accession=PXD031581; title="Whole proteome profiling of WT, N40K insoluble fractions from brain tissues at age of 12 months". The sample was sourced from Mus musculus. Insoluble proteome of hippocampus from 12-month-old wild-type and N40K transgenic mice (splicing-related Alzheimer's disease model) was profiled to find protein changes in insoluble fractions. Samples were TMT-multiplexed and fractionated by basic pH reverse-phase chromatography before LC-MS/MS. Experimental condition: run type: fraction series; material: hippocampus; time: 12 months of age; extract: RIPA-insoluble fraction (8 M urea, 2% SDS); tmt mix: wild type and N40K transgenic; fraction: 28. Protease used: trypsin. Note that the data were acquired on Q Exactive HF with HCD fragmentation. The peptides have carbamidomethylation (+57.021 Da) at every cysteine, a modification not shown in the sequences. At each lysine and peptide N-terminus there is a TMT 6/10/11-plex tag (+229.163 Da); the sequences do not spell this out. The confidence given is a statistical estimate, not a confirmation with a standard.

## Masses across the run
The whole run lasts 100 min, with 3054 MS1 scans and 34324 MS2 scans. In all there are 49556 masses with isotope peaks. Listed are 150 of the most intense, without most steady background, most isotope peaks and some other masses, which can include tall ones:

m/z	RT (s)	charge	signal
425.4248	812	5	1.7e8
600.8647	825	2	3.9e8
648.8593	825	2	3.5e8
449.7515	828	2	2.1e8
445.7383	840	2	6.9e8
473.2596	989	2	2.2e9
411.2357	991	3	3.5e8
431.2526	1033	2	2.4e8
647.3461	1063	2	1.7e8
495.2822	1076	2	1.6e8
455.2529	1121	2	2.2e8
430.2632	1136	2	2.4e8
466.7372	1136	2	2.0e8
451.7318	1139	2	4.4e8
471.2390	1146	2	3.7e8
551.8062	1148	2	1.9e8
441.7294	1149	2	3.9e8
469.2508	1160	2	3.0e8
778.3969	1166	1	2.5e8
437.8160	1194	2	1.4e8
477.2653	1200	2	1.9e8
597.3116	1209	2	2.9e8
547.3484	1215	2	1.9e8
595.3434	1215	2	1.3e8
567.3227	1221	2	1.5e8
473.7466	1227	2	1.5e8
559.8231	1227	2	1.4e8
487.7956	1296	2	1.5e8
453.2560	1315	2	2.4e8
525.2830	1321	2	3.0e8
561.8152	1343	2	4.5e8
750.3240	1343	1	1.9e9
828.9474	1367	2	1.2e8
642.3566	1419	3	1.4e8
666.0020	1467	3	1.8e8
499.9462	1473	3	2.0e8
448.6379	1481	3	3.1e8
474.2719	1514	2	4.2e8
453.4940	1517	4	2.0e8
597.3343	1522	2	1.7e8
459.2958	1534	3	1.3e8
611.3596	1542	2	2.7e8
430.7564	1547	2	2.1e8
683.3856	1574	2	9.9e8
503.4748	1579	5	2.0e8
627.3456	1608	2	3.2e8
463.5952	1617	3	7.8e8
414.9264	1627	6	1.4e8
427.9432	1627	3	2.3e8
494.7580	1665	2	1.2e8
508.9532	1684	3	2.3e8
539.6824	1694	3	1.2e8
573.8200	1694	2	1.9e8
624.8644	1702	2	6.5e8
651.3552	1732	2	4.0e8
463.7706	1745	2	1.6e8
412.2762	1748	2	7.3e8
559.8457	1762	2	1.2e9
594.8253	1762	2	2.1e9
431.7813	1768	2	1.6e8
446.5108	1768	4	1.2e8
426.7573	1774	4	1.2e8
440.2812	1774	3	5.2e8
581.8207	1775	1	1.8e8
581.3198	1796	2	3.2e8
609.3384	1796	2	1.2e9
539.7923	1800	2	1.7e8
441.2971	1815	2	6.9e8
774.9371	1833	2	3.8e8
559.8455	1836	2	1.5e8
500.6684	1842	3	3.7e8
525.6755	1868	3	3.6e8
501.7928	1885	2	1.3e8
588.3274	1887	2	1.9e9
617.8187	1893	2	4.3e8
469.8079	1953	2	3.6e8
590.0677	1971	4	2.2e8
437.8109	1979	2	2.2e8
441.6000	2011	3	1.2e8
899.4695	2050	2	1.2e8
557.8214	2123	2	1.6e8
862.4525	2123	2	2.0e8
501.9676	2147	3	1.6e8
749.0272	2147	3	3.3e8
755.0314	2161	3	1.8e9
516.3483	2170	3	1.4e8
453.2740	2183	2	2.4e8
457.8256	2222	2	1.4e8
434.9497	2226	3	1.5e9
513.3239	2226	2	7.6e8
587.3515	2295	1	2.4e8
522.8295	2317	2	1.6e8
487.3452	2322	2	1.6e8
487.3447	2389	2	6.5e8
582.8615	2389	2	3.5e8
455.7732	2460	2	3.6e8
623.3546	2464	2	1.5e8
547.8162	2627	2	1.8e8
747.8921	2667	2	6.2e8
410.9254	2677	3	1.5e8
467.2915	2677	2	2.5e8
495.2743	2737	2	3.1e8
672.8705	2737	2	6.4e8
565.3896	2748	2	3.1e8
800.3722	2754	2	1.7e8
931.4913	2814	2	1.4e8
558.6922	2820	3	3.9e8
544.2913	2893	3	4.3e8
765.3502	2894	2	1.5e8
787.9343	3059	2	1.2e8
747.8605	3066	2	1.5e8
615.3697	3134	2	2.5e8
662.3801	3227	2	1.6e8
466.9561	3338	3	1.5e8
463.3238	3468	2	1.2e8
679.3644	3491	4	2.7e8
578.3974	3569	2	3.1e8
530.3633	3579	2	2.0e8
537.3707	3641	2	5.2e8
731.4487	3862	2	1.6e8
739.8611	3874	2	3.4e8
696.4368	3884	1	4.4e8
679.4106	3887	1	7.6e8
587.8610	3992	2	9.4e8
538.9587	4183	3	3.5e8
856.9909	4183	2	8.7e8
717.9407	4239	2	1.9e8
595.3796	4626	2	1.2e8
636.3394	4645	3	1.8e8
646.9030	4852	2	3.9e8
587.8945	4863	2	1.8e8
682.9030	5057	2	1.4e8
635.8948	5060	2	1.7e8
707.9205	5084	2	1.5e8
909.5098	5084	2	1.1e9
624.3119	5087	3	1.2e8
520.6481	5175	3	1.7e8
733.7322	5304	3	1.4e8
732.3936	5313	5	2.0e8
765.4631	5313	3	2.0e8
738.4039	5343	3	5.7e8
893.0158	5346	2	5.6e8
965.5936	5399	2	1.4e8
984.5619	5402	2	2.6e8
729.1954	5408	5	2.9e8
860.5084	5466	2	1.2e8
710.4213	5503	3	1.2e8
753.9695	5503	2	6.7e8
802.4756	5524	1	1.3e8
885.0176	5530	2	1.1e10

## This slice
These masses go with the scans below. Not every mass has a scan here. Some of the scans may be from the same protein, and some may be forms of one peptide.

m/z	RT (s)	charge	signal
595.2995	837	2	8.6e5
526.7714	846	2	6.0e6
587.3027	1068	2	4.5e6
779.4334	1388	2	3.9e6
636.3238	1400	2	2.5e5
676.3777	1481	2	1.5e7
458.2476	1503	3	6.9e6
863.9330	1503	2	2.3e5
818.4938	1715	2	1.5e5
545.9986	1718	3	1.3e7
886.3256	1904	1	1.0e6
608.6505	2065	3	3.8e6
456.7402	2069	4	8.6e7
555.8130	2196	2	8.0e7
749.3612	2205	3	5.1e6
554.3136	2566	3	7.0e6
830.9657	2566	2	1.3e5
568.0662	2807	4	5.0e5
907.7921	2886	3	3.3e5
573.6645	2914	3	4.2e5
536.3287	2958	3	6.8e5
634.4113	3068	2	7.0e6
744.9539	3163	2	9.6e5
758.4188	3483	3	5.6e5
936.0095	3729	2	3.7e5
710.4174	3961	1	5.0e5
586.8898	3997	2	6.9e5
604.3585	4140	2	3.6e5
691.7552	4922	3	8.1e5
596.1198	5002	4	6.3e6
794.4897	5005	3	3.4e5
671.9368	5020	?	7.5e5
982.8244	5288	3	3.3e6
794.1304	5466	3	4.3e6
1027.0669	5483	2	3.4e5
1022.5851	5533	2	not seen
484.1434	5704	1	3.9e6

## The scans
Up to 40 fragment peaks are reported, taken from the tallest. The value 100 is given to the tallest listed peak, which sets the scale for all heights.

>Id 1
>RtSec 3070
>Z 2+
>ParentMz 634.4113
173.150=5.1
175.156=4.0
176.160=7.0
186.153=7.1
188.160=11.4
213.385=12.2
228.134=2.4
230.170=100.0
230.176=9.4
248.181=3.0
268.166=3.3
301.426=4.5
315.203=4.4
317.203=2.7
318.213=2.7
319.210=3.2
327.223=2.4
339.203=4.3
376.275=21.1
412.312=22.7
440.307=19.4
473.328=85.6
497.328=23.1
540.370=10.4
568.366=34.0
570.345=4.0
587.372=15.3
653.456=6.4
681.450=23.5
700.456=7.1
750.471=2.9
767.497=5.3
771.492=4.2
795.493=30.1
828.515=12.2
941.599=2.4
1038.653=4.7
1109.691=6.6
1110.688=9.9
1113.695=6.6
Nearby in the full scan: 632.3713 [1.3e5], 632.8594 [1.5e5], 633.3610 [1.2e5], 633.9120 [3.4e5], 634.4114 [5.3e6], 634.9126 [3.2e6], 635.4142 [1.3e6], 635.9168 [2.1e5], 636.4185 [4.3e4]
Peak labels:
cleaved tag: 230.17
y2: 473.33
b4: 568.37
b6: 795.49
b5: 681.45
b3: 497.33
a2: 412.31
y1: 376.28
b2: 440.31
y3: 587.37
y6: 828.52
a4: 540.37
y4: 700.46
a5: 653.46
a6: 767.50
y5: 771.49
y3-NH3: 570.35
y7: 941.60
b1: 327.22
LN internal: 228.13
Shortlist: {"PIGALNPK": "99%"}

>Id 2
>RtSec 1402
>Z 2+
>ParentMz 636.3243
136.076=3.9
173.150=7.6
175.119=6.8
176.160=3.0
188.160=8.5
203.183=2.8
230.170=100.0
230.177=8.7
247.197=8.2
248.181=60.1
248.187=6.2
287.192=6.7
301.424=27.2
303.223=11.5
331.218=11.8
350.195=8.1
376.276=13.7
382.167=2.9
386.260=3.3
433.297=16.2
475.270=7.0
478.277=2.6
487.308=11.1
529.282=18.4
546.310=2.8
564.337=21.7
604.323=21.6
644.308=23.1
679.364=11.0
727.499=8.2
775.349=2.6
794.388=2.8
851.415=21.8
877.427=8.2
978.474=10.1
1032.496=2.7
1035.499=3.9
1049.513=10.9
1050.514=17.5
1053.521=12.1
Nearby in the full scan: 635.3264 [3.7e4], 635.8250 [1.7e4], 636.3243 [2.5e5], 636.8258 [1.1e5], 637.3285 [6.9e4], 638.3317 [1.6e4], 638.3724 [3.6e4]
Peak labels:
cleaved tag: 230.17
b4-CH4SO: 644.31
y3: 564.34
parent-CH4SO²⁺: 604.32
b3-CH4SO: 529.28
y2: 433.30
y1: 376.28
b1: 331.22
a1: 303.22
y4: 679.36
y6-CH4SO: 877.43
y5: 794.39
b5-CH4SO: 775.35
Shortlist: {"TM[Oxidation]DDMGK": "99%"}

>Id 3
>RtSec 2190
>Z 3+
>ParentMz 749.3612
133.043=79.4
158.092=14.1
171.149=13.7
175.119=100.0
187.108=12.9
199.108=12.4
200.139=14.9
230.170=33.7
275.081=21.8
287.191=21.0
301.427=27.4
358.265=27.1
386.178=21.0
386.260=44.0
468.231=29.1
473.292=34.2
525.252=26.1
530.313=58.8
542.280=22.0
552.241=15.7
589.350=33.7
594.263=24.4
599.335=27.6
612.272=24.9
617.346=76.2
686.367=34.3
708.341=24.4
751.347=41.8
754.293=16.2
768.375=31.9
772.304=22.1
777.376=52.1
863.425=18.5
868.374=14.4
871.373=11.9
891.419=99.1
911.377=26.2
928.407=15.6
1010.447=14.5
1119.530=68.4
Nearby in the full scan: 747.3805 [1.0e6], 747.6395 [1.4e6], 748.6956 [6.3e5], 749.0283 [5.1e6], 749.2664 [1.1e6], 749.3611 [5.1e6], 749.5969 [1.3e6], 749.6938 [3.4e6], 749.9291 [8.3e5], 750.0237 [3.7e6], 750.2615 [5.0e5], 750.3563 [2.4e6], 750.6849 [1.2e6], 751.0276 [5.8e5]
Peak labels: no ion series assigned
Shortlist: no reliable match

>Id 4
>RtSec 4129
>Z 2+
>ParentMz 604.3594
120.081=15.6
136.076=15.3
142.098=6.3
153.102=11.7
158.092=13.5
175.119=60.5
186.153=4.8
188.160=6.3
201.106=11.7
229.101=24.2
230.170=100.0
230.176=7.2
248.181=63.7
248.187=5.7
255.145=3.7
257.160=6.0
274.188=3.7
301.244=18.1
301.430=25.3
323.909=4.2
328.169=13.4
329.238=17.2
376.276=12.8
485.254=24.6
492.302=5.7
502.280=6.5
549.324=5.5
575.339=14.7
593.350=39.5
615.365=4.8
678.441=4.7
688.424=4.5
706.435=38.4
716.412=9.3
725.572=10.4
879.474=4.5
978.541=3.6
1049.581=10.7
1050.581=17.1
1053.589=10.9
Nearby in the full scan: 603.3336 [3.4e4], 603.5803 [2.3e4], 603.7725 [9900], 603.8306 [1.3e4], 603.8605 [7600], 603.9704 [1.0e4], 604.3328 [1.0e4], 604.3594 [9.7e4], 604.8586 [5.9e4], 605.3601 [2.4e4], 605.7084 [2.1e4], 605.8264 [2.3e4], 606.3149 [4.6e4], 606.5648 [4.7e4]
Peak labels:
cleaved tag: 230.17
y1: 175.12
b3: 593.35
b4: 706.44
y4-NH3: 485.25
PM internal: 229.10
a1: 301.24
b1: 329.24
immonium Y: 136.08
b3-H2O: 575.34
y1-NH3: 158.09
PMV internal: 328.17
PM-CO internal: 201.11
y6: 716.41
y4: 502.28
y2-NH3: 257.16
b2: 492.30
y5: 615.37
a4: 678.44
y7: 879.47
b4-H2O: 688.42
y2: 274.19
Shortlist: {"VYTLPMVR": "99%"}

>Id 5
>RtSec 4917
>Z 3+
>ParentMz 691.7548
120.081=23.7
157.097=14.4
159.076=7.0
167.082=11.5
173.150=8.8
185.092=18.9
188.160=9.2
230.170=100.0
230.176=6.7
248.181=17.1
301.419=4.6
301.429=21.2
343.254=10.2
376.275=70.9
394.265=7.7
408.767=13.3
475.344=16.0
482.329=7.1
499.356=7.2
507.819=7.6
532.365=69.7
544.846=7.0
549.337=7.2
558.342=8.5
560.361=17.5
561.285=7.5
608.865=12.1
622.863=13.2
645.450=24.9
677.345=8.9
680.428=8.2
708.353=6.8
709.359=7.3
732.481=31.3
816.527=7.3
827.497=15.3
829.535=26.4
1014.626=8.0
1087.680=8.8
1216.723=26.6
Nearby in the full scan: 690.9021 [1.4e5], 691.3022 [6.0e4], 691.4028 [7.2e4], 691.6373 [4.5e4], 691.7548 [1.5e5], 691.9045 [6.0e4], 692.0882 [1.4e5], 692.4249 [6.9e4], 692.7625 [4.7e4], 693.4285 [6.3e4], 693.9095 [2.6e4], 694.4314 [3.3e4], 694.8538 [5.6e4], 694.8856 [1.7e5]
Peak labels:
cleaved tag: 230.17
y1: 376.28
y3: 532.37
y5: 732.48
y6: 829.54
y4: 645.45
immonium F: 120.08
PS internal: 185.09
y2: 475.34
b5-NH3: 827.50
GV internal: 157.10
b9²⁺: 622.86
PS-H2O internal: 167.08
b1: 343.25
b8²⁺: 558.34
b4-NH3: 680.43
b7: 1014.63
b7²⁺: 507.82
b2: 499.36
b8-H2O²⁺: 549.34
b2-NH3: 482.33
GT internal: 159.08
Shortlist: {"IRPTFIGTEPSLGVK": "99%"}

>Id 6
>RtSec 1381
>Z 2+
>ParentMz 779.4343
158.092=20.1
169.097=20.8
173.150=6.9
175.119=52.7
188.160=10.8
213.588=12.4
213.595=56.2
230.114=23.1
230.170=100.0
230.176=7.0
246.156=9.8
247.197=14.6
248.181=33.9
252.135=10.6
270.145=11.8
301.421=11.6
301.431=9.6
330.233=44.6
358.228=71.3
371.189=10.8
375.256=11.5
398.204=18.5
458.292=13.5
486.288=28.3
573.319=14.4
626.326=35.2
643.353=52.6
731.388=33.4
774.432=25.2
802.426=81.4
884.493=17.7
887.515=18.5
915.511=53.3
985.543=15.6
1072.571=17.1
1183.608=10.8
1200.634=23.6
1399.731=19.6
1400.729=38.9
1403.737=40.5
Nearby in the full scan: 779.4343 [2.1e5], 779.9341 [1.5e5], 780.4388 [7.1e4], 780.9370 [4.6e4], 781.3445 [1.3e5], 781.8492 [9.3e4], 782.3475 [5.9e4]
Peak labels:
cleaved tag: 230.17
b6: 802.43
b1: 358.23
b7: 915.51
y1: 175.12
y6: 643.35
a1: 330.23
y6-NH3: 626.33
b5: 731.39
b2: 486.29
a6: 774.43
y12: 1200.63
TQ internal: 230.11
PA internal: 169.10
y1-NH3: 158.09
PATQ internal: 398.20
a7: 887.52
y9: 884.49
y11: 1072.57
y10: 985.54
b3: 573.32
a2: 458.29
PAT internal: 270.15
y12-NH3: 1183.61
PAT-H2O internal: 252.14
y2: 246.16
Shortlist: {"QQSTGAIPATQAR": "99%"}

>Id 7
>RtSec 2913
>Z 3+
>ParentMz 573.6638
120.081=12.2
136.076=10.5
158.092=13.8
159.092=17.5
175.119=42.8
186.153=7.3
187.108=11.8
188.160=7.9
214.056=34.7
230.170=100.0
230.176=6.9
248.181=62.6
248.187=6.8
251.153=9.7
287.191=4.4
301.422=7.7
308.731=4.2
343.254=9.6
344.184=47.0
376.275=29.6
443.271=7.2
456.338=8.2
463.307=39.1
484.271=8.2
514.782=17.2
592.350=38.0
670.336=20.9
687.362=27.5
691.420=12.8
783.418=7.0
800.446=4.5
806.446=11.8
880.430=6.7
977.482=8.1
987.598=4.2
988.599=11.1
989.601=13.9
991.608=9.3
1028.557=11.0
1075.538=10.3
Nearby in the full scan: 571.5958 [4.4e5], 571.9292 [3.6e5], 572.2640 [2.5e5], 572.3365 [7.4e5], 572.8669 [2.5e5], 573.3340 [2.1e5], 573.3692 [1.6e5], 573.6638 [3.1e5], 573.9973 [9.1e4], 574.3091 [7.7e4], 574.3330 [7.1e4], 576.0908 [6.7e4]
Peak labels:
cleaved tag: 230.17
b4²⁺: 344.18
y2: 463.31
y3: 592.35
y1: 376.28
b4: 687.36
b4-NH3: 670.34
b7²⁺: 514.78
y4: 691.42
y5: 806.45
b7: 1028.56
b2²⁺: 251.15
b2-NH3: 484.27
b5-NH3: 783.42
b5: 800.45
Shortlist: {"RDADLLDVESK": "99%"}

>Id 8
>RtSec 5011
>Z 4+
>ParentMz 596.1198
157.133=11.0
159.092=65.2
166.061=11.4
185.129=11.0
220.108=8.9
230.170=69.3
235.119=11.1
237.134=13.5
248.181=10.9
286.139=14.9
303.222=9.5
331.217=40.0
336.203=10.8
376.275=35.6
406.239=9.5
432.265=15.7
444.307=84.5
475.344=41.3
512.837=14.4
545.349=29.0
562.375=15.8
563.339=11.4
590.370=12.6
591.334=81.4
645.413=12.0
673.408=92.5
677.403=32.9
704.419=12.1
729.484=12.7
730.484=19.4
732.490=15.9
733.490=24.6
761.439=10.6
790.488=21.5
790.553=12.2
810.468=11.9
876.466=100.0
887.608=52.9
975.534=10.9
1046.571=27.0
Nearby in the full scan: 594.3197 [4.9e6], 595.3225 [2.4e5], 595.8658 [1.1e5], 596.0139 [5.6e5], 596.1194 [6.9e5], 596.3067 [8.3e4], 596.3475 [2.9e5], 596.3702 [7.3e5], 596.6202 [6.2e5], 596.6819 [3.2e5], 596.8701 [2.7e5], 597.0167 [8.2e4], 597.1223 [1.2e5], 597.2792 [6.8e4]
Peak labels:
b6: 876.47
y4²⁺: 444.31
b3: 591.33
cleaved tag: 230.17
y4: 887.61
b1: 331.22
y1: 376.28
b8: 1046.57
y6²⁺: 562.38
LGD internal: 286.14
y5²⁺: 512.84
VH internal: 237.13
y3: 790.55
b4: 704.42
a3: 563.34
HP internal: 235.12
AI internal: 185.13
AI-CO internal: 157.13
b7: 975.53
VVH internal: 336.20
b5: 761.44
a1: 303.22
Shortlist: {"TPYLGDVAIVVHPGKK": "99%"}

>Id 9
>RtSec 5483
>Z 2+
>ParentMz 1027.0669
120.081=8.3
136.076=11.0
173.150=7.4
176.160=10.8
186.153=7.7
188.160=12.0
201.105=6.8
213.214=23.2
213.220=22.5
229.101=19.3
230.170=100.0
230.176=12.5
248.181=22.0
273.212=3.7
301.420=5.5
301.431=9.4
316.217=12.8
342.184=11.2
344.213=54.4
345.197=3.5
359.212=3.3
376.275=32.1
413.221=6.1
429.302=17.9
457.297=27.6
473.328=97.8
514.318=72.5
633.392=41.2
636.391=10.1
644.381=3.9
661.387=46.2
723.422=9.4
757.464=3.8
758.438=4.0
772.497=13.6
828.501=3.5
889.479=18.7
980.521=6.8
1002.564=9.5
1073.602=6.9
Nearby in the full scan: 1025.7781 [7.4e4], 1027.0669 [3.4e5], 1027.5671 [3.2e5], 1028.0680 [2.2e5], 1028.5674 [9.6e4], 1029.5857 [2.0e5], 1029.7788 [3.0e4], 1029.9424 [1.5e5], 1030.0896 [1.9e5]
Peak labels:
cleaved tag: 230.17
y2: 473.33
b3: 514.32
b1: 344.21
b4: 661.39
a4: 633.39
y1: 376.28
b2: 457.30
PM internal: 229.10
b6: 889.48
a2: 429.30
a1: 316.22
PML internal: 342.18
immonium Y: 136.08
y3: 636.39
b7: 1002.56
y4: 723.42
immonium F: 120.08
b8: 1073.60
y6: 980.52
PM-CO internal: 201.11
PMLA internal: 413.22
b5: 758.44
Shortlist: {"NLGFPMLAQESYPK": "99%"}

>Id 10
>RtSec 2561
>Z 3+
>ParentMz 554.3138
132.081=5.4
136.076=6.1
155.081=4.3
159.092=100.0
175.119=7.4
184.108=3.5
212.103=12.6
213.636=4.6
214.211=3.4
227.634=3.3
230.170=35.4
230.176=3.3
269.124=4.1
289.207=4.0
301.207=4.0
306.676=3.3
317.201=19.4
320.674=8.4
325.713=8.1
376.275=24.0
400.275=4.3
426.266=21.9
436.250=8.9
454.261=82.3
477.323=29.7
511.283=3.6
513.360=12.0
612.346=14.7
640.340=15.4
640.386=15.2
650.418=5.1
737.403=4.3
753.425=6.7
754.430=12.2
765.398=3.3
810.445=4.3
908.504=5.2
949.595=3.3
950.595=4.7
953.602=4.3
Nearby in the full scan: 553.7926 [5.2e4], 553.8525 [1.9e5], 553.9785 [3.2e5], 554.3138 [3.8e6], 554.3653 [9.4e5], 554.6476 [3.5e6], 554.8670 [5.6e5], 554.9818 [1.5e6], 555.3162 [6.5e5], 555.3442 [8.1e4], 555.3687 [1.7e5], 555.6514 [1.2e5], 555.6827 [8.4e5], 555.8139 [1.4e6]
Peak labels:
immonium W: 159.09
b2: 454.26
cleaved tag: 230.17
y2: 477.32
y1: 376.28
a2: 426.27
b1: 317.20
b3: 640.34
y3: 640.39
a3: 612.35
PN internal: 212.10
y4: 754.43
b2-H2O: 436.25
b3²⁺: 320.67
b4: 753.43
immonium Y: 136.08
y6: 908.50
GP internal: 155.08
y4-NH3: 737.40
b5: 810.45
GPN internal: 269.12
a1: 289.21
PN-CO internal: 184.11
b2²⁺: 227.63
Shortlist: {"SHWLGPNYTK": "99%"}

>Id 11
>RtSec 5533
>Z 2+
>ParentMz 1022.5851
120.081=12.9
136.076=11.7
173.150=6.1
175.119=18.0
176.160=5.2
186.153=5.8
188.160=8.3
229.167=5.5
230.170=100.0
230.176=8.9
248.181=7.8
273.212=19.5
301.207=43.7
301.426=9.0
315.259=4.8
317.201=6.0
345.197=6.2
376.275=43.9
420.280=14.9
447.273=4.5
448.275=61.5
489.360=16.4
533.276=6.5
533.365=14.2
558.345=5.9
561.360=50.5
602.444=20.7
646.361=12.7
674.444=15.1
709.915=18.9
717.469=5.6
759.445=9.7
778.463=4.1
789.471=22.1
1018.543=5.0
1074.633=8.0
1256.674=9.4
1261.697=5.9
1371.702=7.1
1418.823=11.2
Peak labels:
cleaved tag: 230.17
b2: 448.28
b3: 561.36
y1: 376.28
b1: 301.21
y3: 602.44
a1: 273.21
y2: 489.36
b4: 674.44
a2: 420.28
a3: 533.37
immonium F: 120.08
immonium Y: 136.08
y9: 1256.67
y4: 717.47
Shortlist: {"AFLINGYTSMDLLK": "99%"}

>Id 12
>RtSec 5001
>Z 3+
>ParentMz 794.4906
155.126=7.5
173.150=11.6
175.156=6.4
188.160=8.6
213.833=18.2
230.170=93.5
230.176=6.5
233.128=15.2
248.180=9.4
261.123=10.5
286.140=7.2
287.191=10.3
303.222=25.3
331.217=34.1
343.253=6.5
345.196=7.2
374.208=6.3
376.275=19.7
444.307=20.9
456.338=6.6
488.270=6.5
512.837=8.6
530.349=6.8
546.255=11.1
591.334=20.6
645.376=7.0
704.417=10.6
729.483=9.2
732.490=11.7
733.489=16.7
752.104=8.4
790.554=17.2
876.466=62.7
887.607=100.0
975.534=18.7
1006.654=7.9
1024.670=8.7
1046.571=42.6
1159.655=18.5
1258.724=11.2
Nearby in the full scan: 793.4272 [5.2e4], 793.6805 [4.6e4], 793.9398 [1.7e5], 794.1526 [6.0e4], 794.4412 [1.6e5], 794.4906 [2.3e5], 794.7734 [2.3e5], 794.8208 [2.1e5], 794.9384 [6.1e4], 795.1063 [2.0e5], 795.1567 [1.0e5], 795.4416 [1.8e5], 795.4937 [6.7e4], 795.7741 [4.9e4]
The same neutral mass as scan 8, in a different charge state and at about the same time. The peaks in common include scan 8's b6, b7, b8, y1, y3, y4, y4²⁺ and y5²⁺.
Peak labels:
y4: 887.61
cleaved tag: 230.17
b6: 876.47
b8: 1046.57
b1: 331.22
a1: 303.22
y4²⁺: 444.31
b3: 591.33
y1: 376.28
b7: 975.53
b9: 1159.66
y3: 790.55
PY-CO internal: 233.13
b10: 1258.72
PYLGD internal: 546.26
b4: 704.42
PY internal: 261.12
y5: 1024.67
y5²⁺: 512.84
LGD internal: 286.14
PYL internal: 374.21
Shortlist: {"TPYLGDVAIVVHPGKK": "99%"}

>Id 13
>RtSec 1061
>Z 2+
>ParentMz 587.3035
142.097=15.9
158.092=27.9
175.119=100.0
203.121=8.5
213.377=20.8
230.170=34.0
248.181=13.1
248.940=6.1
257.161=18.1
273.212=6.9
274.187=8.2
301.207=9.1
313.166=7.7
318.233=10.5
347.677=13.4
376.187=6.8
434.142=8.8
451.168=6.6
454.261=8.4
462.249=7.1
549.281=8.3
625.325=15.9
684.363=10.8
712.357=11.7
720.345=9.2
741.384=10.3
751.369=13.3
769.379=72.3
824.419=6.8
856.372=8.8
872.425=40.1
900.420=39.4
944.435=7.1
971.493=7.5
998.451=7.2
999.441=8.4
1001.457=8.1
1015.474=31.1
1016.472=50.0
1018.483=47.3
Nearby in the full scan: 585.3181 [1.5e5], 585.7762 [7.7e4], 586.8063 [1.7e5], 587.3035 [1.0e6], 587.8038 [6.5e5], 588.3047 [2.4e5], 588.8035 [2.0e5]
Peak labels:
y1: 175.12
b6: 769.38
a7: 872.43
b7: 900.42
cleaved tag: 230.17
y1-NH3: 158.09
y2-NH3: 257.16
b4: 625.33
b5-H2O²⁺: 347.68
b6-H2O: 751.37
b5: 712.36
a5: 684.36
a6: 741.38
y7: 720.35
b1: 301.21
y8-NH3: 856.37
b2: 454.26
y5: 549.28
y2: 274.19
b4²⁺: 313.17
y4: 462.25
a1: 273.21
b6-H2O²⁺: 376.19
Shortlist: {"AH[Oxidation]GNSGMVR": "90%"}

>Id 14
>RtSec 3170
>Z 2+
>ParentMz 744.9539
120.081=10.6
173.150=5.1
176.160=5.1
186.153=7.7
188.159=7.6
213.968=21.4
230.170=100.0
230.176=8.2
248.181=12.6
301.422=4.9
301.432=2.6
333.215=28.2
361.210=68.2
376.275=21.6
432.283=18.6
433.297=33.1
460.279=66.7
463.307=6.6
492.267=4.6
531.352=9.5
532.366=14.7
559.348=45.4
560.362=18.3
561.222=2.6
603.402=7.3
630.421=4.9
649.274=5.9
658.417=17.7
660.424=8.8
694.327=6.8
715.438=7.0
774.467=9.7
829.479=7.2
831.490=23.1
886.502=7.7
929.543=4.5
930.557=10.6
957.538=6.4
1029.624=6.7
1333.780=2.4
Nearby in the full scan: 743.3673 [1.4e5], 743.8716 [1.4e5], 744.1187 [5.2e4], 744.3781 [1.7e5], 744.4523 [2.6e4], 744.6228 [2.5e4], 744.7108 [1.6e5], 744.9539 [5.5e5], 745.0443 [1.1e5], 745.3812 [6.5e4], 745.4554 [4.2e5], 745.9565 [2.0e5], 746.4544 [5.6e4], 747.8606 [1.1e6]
Peak labels:
cleaved tag: 230.17
b1: 361.21
b2: 460.28
b3: 559.35
y2: 433.30
a1: 333.22
y7: 831.49
y1: 376.28
a2: 432.28
b4: 658.42
y3: 532.37
y8: 930.56
y6: 774.47
a3: 531.35
y5: 660.42
b7: 886.50
y4: 603.40
b6: 829.48
b5: 715.44
y9: 1029.62
b8: 957.54
a4: 630.42
a8: 929.54
Shortlist: {"MVVVGNGAVGK": "99%"}

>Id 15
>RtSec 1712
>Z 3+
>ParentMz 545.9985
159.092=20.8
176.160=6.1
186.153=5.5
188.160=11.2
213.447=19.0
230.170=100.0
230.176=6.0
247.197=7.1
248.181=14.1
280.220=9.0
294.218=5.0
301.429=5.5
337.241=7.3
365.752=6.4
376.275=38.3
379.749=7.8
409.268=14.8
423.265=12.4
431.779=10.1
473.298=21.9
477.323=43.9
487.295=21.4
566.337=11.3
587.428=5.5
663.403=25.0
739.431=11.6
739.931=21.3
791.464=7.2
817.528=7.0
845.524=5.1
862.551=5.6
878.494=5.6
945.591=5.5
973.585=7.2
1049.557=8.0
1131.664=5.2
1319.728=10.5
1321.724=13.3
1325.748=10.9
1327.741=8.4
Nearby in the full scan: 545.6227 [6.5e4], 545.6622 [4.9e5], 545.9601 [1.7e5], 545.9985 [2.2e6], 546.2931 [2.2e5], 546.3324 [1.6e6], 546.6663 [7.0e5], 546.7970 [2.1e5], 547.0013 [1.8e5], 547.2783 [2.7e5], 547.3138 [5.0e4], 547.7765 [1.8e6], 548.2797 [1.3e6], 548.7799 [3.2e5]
Peak labels:
cleaved tag: 230.17
y2: 477.32
y1: 376.28
y3: 663.40
b5²⁺: 487.30
immonium W: 159.09
b4²⁺: 423.27
y7: 1049.56
b3²⁺: 379.75
y4: 791.46
b5: 973.59
a4: 817.53
y5: 878.49
b1: 587.43
a5: 945.59
b4: 845.52
b1²⁺: 294.22
Shortlist: {"KNGSQWTK": "99%"}

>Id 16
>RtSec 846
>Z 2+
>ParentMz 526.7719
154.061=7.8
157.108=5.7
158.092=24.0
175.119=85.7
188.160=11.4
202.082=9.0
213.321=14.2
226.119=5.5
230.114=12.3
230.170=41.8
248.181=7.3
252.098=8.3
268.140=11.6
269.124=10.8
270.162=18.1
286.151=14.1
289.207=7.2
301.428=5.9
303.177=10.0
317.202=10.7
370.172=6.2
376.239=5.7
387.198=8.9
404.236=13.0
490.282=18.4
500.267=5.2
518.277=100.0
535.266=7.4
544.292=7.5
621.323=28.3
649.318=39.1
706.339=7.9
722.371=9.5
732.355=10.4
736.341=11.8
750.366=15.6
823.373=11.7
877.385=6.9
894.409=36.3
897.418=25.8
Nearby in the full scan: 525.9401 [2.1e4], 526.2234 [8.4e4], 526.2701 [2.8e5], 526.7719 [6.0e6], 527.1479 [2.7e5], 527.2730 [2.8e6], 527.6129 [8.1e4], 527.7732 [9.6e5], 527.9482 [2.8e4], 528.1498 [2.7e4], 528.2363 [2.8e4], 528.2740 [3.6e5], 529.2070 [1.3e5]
Peak labels:
b3: 518.28
y1: 175.12
cleaved tag: 230.17
b4: 649.32
a4: 621.32
y1-NH3: 158.09
a3: 490.28
b5: 750.37
y2-NH3: 286.15
b2: 404.24
TQ internal: 230.11
y6: 736.34
b1: 317.20
b5-H2O: 732.36
y2: 303.18
a5: 722.37
SN internal: 202.08
y3-NH3: 387.20
y4: 535.27
a1: 289.21
a2: 376.24
y1-H2O: 157.11
b3-H2O: 500.27
Shortlist: {"SSNMTQR": "99%"}

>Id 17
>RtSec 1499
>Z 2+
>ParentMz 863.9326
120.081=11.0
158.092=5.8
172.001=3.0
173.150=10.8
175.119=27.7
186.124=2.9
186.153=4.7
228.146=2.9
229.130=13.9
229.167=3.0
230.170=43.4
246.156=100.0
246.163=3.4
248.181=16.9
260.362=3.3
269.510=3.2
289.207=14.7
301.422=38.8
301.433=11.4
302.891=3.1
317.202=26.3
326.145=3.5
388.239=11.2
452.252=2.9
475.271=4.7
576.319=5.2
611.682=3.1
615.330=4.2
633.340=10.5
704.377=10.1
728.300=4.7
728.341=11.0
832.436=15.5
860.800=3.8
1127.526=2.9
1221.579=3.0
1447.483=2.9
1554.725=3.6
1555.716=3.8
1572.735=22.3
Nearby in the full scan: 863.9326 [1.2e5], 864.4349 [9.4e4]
Peak labels:
y2: 246.16
cleaved tag: 230.17
y1: 175.12
b1: 317.20
b7: 832.44
a1: 289.21
y2-NH3: 229.13
b2: 388.24
immonium F: 120.08
b5: 633.34
b6: 704.38
y1-NH3: 158.09
b4: 576.32
b3: 475.27
b5-H2O: 615.33
y2-H2O: 228.15
Shortlist: {"SASTGAQTFQSADAR": "99%"}

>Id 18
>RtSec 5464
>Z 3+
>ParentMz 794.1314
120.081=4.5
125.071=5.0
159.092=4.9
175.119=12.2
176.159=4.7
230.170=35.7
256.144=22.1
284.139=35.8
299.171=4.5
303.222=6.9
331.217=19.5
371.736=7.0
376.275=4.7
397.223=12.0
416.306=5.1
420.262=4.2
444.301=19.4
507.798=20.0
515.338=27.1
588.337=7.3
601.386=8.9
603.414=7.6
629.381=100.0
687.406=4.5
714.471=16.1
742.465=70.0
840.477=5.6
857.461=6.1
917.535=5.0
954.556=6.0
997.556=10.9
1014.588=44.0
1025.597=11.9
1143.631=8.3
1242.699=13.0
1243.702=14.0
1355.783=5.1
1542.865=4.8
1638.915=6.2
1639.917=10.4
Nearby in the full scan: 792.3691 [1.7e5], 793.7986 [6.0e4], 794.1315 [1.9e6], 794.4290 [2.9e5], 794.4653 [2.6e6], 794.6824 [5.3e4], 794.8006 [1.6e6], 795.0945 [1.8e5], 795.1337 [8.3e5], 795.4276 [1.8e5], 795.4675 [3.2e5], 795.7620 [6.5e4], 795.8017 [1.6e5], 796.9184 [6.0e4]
Peak labels:
b4: 629.38
b5: 742.47
y7: 1014.59
PW internal: 284.14
cleaved tag: 230.17
b3: 515.34
PW-CO internal: 256.14
y7²⁺: 507.80
b1: 331.22
b2: 444.30
a5: 714.47
y9 M+1: 1243.70
y9: 1242.70
y1: 175.12
LPW internal: 397.22
b7: 1025.60
y7-NH3: 997.56
y12 M+1: 1639.92
a4: 601.39
y8: 1143.63
y3: 603.41
a1: 303.22
y12: 1638.92
PGQEAK internal: 840.48
y10: 1355.78
a2: 416.31
y6: 917.54
immonium W: 159.09
LAN internal: 299.17
Shortlist: {"TLANLPWIVEPGQEAKR": "99%"}

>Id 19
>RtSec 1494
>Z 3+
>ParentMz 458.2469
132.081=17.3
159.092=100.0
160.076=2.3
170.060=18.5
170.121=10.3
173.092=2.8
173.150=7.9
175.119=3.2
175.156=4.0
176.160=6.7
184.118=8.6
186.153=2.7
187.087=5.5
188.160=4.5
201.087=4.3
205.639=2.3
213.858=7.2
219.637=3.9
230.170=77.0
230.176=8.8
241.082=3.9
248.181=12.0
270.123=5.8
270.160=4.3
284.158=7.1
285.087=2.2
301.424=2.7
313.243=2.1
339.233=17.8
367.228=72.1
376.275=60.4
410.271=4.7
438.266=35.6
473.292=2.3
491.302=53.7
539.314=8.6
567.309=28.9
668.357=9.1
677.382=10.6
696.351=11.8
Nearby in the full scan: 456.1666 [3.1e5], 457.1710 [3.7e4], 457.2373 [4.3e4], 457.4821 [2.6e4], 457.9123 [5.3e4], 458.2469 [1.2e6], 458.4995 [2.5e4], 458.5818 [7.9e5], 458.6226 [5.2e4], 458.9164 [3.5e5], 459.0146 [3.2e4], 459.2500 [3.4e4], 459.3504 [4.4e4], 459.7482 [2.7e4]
Peak labels:
immonium W: 159.09
cleaved tag: 230.17
b1: 367.23
y1: 376.28
y2: 491.30
b2: 438.27
b3: 567.31
a1: 339.23
b4: 696.35
y3: 677.38
a4: 668.36
a3: 539.31
b1²⁺: 184.12
b3²⁺: 284.16
a2: 410.27
AE internal: 201.09
b2²⁺: 219.64
AE-CO internal: 173.09
y2-H2O: 473.29
Shortlist: {"HAEEWDK": "99%"}

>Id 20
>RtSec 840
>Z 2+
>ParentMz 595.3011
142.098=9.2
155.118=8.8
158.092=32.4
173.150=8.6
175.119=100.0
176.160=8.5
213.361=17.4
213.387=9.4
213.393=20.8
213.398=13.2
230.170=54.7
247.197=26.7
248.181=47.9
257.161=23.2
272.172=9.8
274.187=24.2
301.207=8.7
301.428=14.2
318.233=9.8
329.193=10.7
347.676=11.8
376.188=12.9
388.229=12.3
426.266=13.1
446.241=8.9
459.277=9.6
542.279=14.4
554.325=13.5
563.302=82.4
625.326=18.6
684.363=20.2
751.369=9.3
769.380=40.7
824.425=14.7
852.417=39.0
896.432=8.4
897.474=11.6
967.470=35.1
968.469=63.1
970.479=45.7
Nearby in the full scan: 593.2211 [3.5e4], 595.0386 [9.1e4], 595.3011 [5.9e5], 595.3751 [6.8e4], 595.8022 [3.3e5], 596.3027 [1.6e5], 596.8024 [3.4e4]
Relative to scan 13, the neutral mass is about 16.00 Da heavier. The peaks in common include scan 13's b1, b4, b6, y1 and y2.
Peak labels:
y1: 175.12
parent-CH4SO²⁺: 563.30
cleaved tag: 230.17
b6: 769.38
b7-CH4SO: 852.42
y1-NH3: 158.09
y2: 274.19
y2-NH3: 257.16
b4: 625.33
a2: 426.27
b6-H2O²⁺: 376.19
b5-H2O²⁺: 347.68
b6-H2O: 751.37
b1: 301.21
Shortlist: {"AH[Oxidation]GNSGM[Oxidation]VR": "65%"}

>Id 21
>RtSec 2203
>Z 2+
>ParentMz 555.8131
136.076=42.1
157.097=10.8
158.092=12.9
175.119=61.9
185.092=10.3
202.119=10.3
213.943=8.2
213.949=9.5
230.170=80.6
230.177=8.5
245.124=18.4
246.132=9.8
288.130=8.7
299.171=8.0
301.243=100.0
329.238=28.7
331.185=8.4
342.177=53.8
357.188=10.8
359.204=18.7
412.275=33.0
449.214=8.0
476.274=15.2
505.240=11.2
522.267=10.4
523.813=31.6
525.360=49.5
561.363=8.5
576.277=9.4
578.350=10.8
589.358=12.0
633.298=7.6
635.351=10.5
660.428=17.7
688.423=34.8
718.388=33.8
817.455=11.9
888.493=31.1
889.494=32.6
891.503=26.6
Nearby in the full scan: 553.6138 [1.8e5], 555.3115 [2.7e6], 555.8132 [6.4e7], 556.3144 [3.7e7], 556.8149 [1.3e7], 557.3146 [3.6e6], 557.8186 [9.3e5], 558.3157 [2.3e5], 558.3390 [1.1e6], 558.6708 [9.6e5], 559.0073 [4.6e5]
Peak labels:
a1: 301.24
cleaved tag: 230.17
y1: 175.12
y3-NH3: 342.18
b3-CH4SO: 525.36
immonium Y: 136.08
b4-CH4SO: 688.42
y6-CH4SO: 718.39
b2-CH4SO: 412.28
parent-CH4SO²⁺: 523.81
b1: 329.24
y3: 359.20
y2-NH3: 245.12
b2: 476.27
y1-NH3: 158.09
b3: 589.36
y4-NH3: 505.24
PS-CO internal: 157.10
y5: 635.35
y4: 522.27
PS internal: 185.09
a3: 561.36
Shortlist: {"VM[Oxidation]LYPSR": "99%"}

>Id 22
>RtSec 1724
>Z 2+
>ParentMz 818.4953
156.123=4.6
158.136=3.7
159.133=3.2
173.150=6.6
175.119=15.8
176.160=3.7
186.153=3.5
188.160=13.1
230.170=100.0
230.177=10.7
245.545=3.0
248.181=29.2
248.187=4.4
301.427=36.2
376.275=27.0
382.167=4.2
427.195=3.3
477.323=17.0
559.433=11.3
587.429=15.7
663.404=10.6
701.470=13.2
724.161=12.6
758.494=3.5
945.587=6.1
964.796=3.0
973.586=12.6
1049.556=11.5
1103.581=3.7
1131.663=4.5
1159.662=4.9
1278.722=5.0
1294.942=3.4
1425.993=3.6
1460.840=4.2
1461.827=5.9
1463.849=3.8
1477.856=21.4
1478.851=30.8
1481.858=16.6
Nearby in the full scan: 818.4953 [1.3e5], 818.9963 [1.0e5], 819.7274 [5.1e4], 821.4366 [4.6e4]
The same neutral mass as scan 15, in a different charge state and at about the same time. The peaks in common include that scan's b1, b5, y1, y2, y3 and y7.
Peak labels:
cleaved tag: 230.17
y1: 376.28
y2: 477.32
b1: 587.43
b2: 701.47
b5: 973.59
y7: 1049.56
a1: 559.43
y3: 663.40
a5: 945.59
b6: 1159.66
a6: 1131.66
b3: 758.49
Shortlist: {"KNGSQWTK": "99%"}

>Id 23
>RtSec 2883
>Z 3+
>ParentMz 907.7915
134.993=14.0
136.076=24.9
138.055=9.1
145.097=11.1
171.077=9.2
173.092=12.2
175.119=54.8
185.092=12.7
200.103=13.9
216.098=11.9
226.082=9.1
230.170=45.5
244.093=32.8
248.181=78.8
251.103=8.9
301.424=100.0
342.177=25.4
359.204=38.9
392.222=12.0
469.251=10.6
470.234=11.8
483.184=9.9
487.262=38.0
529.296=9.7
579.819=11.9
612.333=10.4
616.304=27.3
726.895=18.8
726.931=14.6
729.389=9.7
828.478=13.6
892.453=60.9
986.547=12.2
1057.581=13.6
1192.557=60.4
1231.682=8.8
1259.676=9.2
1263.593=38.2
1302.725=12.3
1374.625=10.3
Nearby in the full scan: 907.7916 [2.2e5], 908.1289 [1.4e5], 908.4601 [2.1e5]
Peak labels:
y7: 892.45
y11: 1192.56
y1: 175.12
cleaved tag: 230.17
y3: 359.20
y12: 1263.59
y4: 487.26
GAD internal: 244.09
y5: 616.30
y3-NH3: 342.18
immonium Y: 136.08
AQ internal: 200.10
b5: 828.48
b8: 1057.58
PS internal: 185.09
b7: 986.55
AT internal: 173.09
b9²⁺: 579.82
y4-NH3: 470.23
AT-CO internal: 145.10
y4-H2O: 469.25
y13-NH3: 1374.63
y6: 729.39
b8²⁺: 529.30
b10: 1259.68
a10: 1231.68
Shortlist: {"LREAEASATTAQAGGADYLEQPSR": "99%"}

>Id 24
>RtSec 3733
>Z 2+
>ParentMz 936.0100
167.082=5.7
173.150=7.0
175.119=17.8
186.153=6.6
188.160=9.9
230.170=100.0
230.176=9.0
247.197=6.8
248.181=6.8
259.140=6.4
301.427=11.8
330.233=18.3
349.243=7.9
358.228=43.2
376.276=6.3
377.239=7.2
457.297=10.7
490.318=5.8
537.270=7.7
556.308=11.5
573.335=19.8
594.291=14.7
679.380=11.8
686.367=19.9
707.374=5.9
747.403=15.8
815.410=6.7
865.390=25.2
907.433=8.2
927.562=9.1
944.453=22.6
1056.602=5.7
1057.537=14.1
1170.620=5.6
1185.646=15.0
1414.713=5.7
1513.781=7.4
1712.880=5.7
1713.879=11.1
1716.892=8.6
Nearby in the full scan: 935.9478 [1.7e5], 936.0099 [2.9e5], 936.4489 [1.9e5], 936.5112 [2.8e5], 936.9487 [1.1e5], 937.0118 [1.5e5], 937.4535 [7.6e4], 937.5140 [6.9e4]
Peak labels:
cleaved tag: 230.17
b1: 358.23
b6: 944.45
b4: 686.37
y5: 573.34
a1: 330.23
y1: 175.12
y10: 1185.65
b7: 1057.54
y5-NH3: 556.31
b2: 457.30
y8: 927.56
y13: 1513.78
b5: 815.41
y2-NH3: 259.14
y12: 1414.71
y9: 1056.60
b8: 1170.62
Shortlist: {"QVNDEELLQPSLTR": "99%"}

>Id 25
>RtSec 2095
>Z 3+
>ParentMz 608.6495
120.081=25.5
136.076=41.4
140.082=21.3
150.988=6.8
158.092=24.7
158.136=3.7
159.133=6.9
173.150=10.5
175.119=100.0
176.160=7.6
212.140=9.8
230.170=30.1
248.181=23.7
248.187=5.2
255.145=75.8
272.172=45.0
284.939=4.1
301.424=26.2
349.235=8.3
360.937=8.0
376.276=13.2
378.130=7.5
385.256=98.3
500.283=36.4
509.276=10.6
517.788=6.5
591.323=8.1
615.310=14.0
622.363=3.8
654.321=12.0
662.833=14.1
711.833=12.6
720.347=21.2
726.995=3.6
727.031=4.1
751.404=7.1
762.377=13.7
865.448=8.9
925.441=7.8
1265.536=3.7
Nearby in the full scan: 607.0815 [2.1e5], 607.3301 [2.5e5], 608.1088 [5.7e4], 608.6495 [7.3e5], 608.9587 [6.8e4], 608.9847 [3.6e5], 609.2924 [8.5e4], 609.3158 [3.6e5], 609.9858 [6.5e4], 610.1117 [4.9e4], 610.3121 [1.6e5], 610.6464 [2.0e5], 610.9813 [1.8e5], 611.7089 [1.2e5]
Peak labels:
y1: 175.12
y3: 385.26
y2-NH3: 255.15
y2: 272.17
immonium Y: 136.08
y4: 500.28
cleaved tag: 230.17
immonium F: 120.08
y1-NH3: 158.09
b9²⁺: 720.35
b8²⁺: 662.83
y5: 615.31
y6: 762.38
b9-NH3²⁺: 711.83
b8-NH3²⁺: 654.32
y7: 925.44
FDD internal: 378.13
y10-NH3: 1265.54
Shortlist: {"RRNENYFDDIPR": "99%"}

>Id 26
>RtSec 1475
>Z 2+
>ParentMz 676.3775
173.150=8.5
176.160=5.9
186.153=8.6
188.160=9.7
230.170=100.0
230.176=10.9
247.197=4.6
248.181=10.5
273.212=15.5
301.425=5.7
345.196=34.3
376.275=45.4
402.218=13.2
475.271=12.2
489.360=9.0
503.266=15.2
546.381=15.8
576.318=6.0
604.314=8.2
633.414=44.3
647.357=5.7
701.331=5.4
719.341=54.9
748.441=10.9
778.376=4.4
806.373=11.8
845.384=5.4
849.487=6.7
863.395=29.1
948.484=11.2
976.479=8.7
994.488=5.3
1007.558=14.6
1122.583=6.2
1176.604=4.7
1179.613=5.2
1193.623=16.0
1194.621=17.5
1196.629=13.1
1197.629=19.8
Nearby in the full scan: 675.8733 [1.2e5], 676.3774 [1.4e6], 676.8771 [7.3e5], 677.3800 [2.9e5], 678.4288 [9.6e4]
Peak labels:
cleaved tag: 230.17
b5: 719.34
y1: 376.28
y4: 633.41
b1: 345.20
b7: 863.40
y3: 546.38
b3: 503.27
y8: 1007.56
b2: 402.22
a3: 475.27
b6: 806.37
a8: 948.48
y5: 748.44
y2: 489.36
b8: 976.48
b4: 604.31
y6: 849.49
a4: 576.32
b7-H2O: 845.38
b5-H2O: 701.33
a6: 778.38
Shortlist: {"DGTTDSGIK": "99%"}

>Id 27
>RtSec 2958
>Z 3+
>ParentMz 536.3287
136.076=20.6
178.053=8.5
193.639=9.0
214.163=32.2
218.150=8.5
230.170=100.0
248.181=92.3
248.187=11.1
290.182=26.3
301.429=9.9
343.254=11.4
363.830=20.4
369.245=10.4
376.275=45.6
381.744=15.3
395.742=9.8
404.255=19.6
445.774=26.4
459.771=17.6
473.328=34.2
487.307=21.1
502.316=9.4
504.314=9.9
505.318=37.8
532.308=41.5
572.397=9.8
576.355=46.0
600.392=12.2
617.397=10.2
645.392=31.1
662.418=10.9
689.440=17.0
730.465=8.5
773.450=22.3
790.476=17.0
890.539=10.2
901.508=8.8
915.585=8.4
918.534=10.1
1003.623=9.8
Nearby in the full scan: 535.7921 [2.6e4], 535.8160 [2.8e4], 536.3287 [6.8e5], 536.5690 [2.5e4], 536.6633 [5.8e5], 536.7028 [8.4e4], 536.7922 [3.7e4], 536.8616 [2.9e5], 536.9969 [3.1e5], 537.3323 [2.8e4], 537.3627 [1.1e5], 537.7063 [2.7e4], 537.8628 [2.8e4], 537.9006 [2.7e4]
Peak labels:
cleaved tag: 230.17
y3: 576.36
y1: 376.28
b2-NH3: 532.31
y2: 505.32
b3-NH3: 645.39
b4-NH3: 773.45
y2-H2O: 487.31
immonium Y: 136.08
b5²⁺: 459.77
y4: 689.44
b4: 790.48
b3: 662.42
a5: 890.54
b5: 918.53
b4²⁺: 395.74
b1²⁺: 193.64
b5-NH3: 901.51
Shortlist: {"RYLQQLAEK": "99%"}

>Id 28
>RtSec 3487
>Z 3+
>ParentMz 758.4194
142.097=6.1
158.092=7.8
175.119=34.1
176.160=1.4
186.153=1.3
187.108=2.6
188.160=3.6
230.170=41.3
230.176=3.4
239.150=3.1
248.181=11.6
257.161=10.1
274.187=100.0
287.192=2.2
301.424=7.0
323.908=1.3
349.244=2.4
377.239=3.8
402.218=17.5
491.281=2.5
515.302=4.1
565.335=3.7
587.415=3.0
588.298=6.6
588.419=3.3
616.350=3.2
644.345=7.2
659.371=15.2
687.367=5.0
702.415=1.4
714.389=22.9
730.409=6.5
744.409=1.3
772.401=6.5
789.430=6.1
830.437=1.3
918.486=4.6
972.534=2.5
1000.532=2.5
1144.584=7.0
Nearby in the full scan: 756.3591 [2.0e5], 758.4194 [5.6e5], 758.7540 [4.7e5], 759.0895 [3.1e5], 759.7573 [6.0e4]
Peak labels:
y2: 274.19
cleaved tag: 230.17
y1: 175.12
b2: 402.22
y2-NH3: 257.16
y1-NH3: 158.09
b4: 644.35
y10: 1144.58
b5: 772.40
y8: 918.49
b3: 515.30
b6²⁺: 565.34
a4: 616.35
b14²⁺: 1000.53
b1: 287.19
y6: 702.42
a5: 744.41
Shortlist: {"GDIEQKPESESILDVR": "99%"}

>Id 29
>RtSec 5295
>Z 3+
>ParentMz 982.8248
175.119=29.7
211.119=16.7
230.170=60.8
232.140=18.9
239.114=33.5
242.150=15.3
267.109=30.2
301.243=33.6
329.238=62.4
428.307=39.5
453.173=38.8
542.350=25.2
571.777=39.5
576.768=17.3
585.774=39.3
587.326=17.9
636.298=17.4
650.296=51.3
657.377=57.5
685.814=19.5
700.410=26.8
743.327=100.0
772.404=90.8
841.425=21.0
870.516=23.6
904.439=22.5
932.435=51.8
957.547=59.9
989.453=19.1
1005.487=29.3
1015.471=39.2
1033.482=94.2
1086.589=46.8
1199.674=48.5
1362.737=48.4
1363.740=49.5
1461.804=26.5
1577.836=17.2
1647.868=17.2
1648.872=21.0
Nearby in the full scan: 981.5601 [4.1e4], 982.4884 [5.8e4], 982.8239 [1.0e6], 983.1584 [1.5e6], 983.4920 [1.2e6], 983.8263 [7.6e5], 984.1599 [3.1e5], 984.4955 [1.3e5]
Peak labels:
b11²⁺: 743.33
b7: 1033.48
b5: 772.40
b1: 329.24
cleaved tag: 230.17
y9: 957.55
b4: 657.38
b6: 932.44
b9²⁺: 650.30
y12 M+1: 1363.74
y11: 1199.67
y12: 1362.74
y10: 1086.59
b2: 428.31
b8²⁺: 585.77
b7-H2O: 1015.47
HEAD internal: 453.17
a1: 301.24
TH internal: 239.11
HE internal: 267.11
y1: 175.12
a7: 1005.49
y6: 700.41
y13: 1461.80
b3: 542.35
y8: 870.52
a6: 904.44
y15 M+1: 1648.87
b10²⁺: 685.81
y2: 232.14
y5: 587.33
b8-H2O²⁺: 576.77
y15: 1647.87
TH-CO internal: 211.12
IQ internal: 242.15
Shortlist: {"VVNDDCTHEADVYIESGIIQQVGR": "99%"}

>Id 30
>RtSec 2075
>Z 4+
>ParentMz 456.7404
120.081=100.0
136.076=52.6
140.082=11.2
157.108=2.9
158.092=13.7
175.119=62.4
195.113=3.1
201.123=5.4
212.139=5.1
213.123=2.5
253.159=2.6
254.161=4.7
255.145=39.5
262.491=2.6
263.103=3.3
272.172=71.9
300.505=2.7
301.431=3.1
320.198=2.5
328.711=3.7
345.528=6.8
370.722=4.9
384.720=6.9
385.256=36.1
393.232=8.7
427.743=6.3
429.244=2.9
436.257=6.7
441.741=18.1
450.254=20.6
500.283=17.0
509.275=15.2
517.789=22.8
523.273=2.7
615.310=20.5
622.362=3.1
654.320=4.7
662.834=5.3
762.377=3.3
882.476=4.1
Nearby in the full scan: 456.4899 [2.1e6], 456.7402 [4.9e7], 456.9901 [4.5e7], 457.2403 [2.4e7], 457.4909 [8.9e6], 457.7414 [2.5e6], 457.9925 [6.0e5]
Same neutral mass as scan 25, in a different charge state and at about the same time. Shared peaks include that scan's b8²⁺, y1, y2, y3, y4, y5 and y6.
Peak labels:
immonium F: 120.08
y2: 272.17
y1: 175.12
immonium Y: 136.08
y2-NH3: 255.15
y3: 385.26
b5²⁺: 450.25
y5: 615.31
b5-NH3²⁺: 441.74
y4: 500.28
y1-NH3: 158.09
b4²⁺: 393.23
b4-NH3²⁺: 384.72
b8²⁺: 662.83
b8-NH3²⁺: 654.32
y2-H2O: 254.16
b5-NH3: 882.48
b3²⁺: 328.71
y6: 762.38
FD internal: 263.10
y1-H2O: 157.11
b5³⁺: 300.51
b6-NH3²⁺: 523.27
b4³⁺: 262.49
b3-NH3²⁺: 320.20
Shortlist: {"RRNENYFDDIPR": "99%"}

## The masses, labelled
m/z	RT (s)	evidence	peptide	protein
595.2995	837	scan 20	AH[Oxidation]GNSGM[Oxidation]VR (uncertain)	Rpl35a, if the peptide is right
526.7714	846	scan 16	SSNMTQR	Nbea
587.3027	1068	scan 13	AH[Oxidation]GNSGMVR	Rpl35a
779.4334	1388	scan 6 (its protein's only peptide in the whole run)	QQSTGAIPATQAR	Tom1 (rests on one peptide)
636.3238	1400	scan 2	TM[Oxidation]DDMGK	Maoa
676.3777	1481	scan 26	DGTTDSGIK	Rbm22
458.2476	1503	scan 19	HAEEWDK	Maoa
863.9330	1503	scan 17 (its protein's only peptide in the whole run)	SASTGAQTFQSADAR	Slc6a5 (rests on one peptide)
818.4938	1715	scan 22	KNGSQWTK	Arpc1a
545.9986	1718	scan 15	KNGSQWTK	Arpc1a
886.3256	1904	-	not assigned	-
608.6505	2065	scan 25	RRNENYFDDIPR	Anks1b
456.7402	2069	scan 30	RRNENYFDDIPR	Anks1b
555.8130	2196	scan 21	VM[Oxidation]LYPSR	Rpl35a
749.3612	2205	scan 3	not assigned	-
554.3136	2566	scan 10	SHWLGPNYTK	Ampd2
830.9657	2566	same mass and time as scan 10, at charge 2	SHWLGPNYTK	Ampd2
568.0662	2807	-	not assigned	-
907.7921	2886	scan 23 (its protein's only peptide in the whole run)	LREAEASATTAQAGGADYLEQPSR	Usp25 (rests on one peptide)
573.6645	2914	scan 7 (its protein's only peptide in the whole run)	RDADLLDVESK	Phldb2 (rests on one peptide)
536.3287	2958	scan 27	RYLQQLAEK	Ampd2
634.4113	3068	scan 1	PIGALNPK	Nbea (or a close relative)
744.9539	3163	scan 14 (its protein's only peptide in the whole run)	MVVVGNGAVGK	Rab23 (rests on one peptide)
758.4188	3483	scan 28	GDIEQKPESESILDVR	Herc1
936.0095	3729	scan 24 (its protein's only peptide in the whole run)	QVNDEELLQPSLTR	Stx17 (rests on one peptide)
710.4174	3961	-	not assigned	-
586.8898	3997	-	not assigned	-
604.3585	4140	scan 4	VYTLPMVR	Herc1
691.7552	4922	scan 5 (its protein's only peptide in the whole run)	IRPTFIGTEPSLGVK	Bcat1 (rests on one peptide)
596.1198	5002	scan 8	TPYLGDVAIVVHPGKK	Dpysl5
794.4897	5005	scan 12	TPYLGDVAIVVHPGKK	Dpysl5
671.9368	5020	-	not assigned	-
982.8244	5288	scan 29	VVNDDCTHEADVYIESGIIQQVGR	Dpysl5
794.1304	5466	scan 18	TLANLPWIVEPGQEAKR	Anks1b
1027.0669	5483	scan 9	NLGFPMLAQESYPK	Anks1b
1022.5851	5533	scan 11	AFLINGYTSMDLLK	Anks1b
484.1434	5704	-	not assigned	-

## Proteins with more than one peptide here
- Scans 1 and 16: 2 peptides of Neurobeachin (Nbea, Q9EPN1). These scans cover residues 2272-2278 and 2336-2343 of its 2936 residues. 1 of the peptides could also come from a close relative.
- Scans 2 and 19: 2 peptides of Amine oxidase [flavin-containing] A (Maoa, Q64133). These scans cover residues 130-136 and 148-154 of its 526 residues.
- Scans 4 and 28: 2 peptides of HECT-type E3 ubiquitin transferase (Herc1, E9PZP8). These scans cover residues 2424-2439 and 4449-4456 of its 4859 residues.
- Scans 8, 12 and 29: 2 peptides of Dihydropyrimidinase-related protein 5 (Dpysl5, Q9EQF6). These scans cover residues 17-40 and 490-505 of its 564 residues.
- Scans 9, 11, 18, 25 and 30: 4 peptides of Ankyrin repeat and sterile alpha motif domain-containing protein 1B (Anks1b, Q8BIZ1). These scans cover residues 416-429, 903-916, 1001-1012 and 1232-1248 of its 1259 residues.
- Scans 10 and 27: 2 peptides of AMP deaminase 2 (Ampd2, Q9DBT5). These scans cover residues 214-222 and 759-768 of its 824 residues.
- Scans 13 and 21: 2 peptides of Large ribosomal subunit protein eL33 (Rpl35a, O55142). These scans cover residues 77-85 and 103-109 of its 110 residues. Scan 20 may belong here too.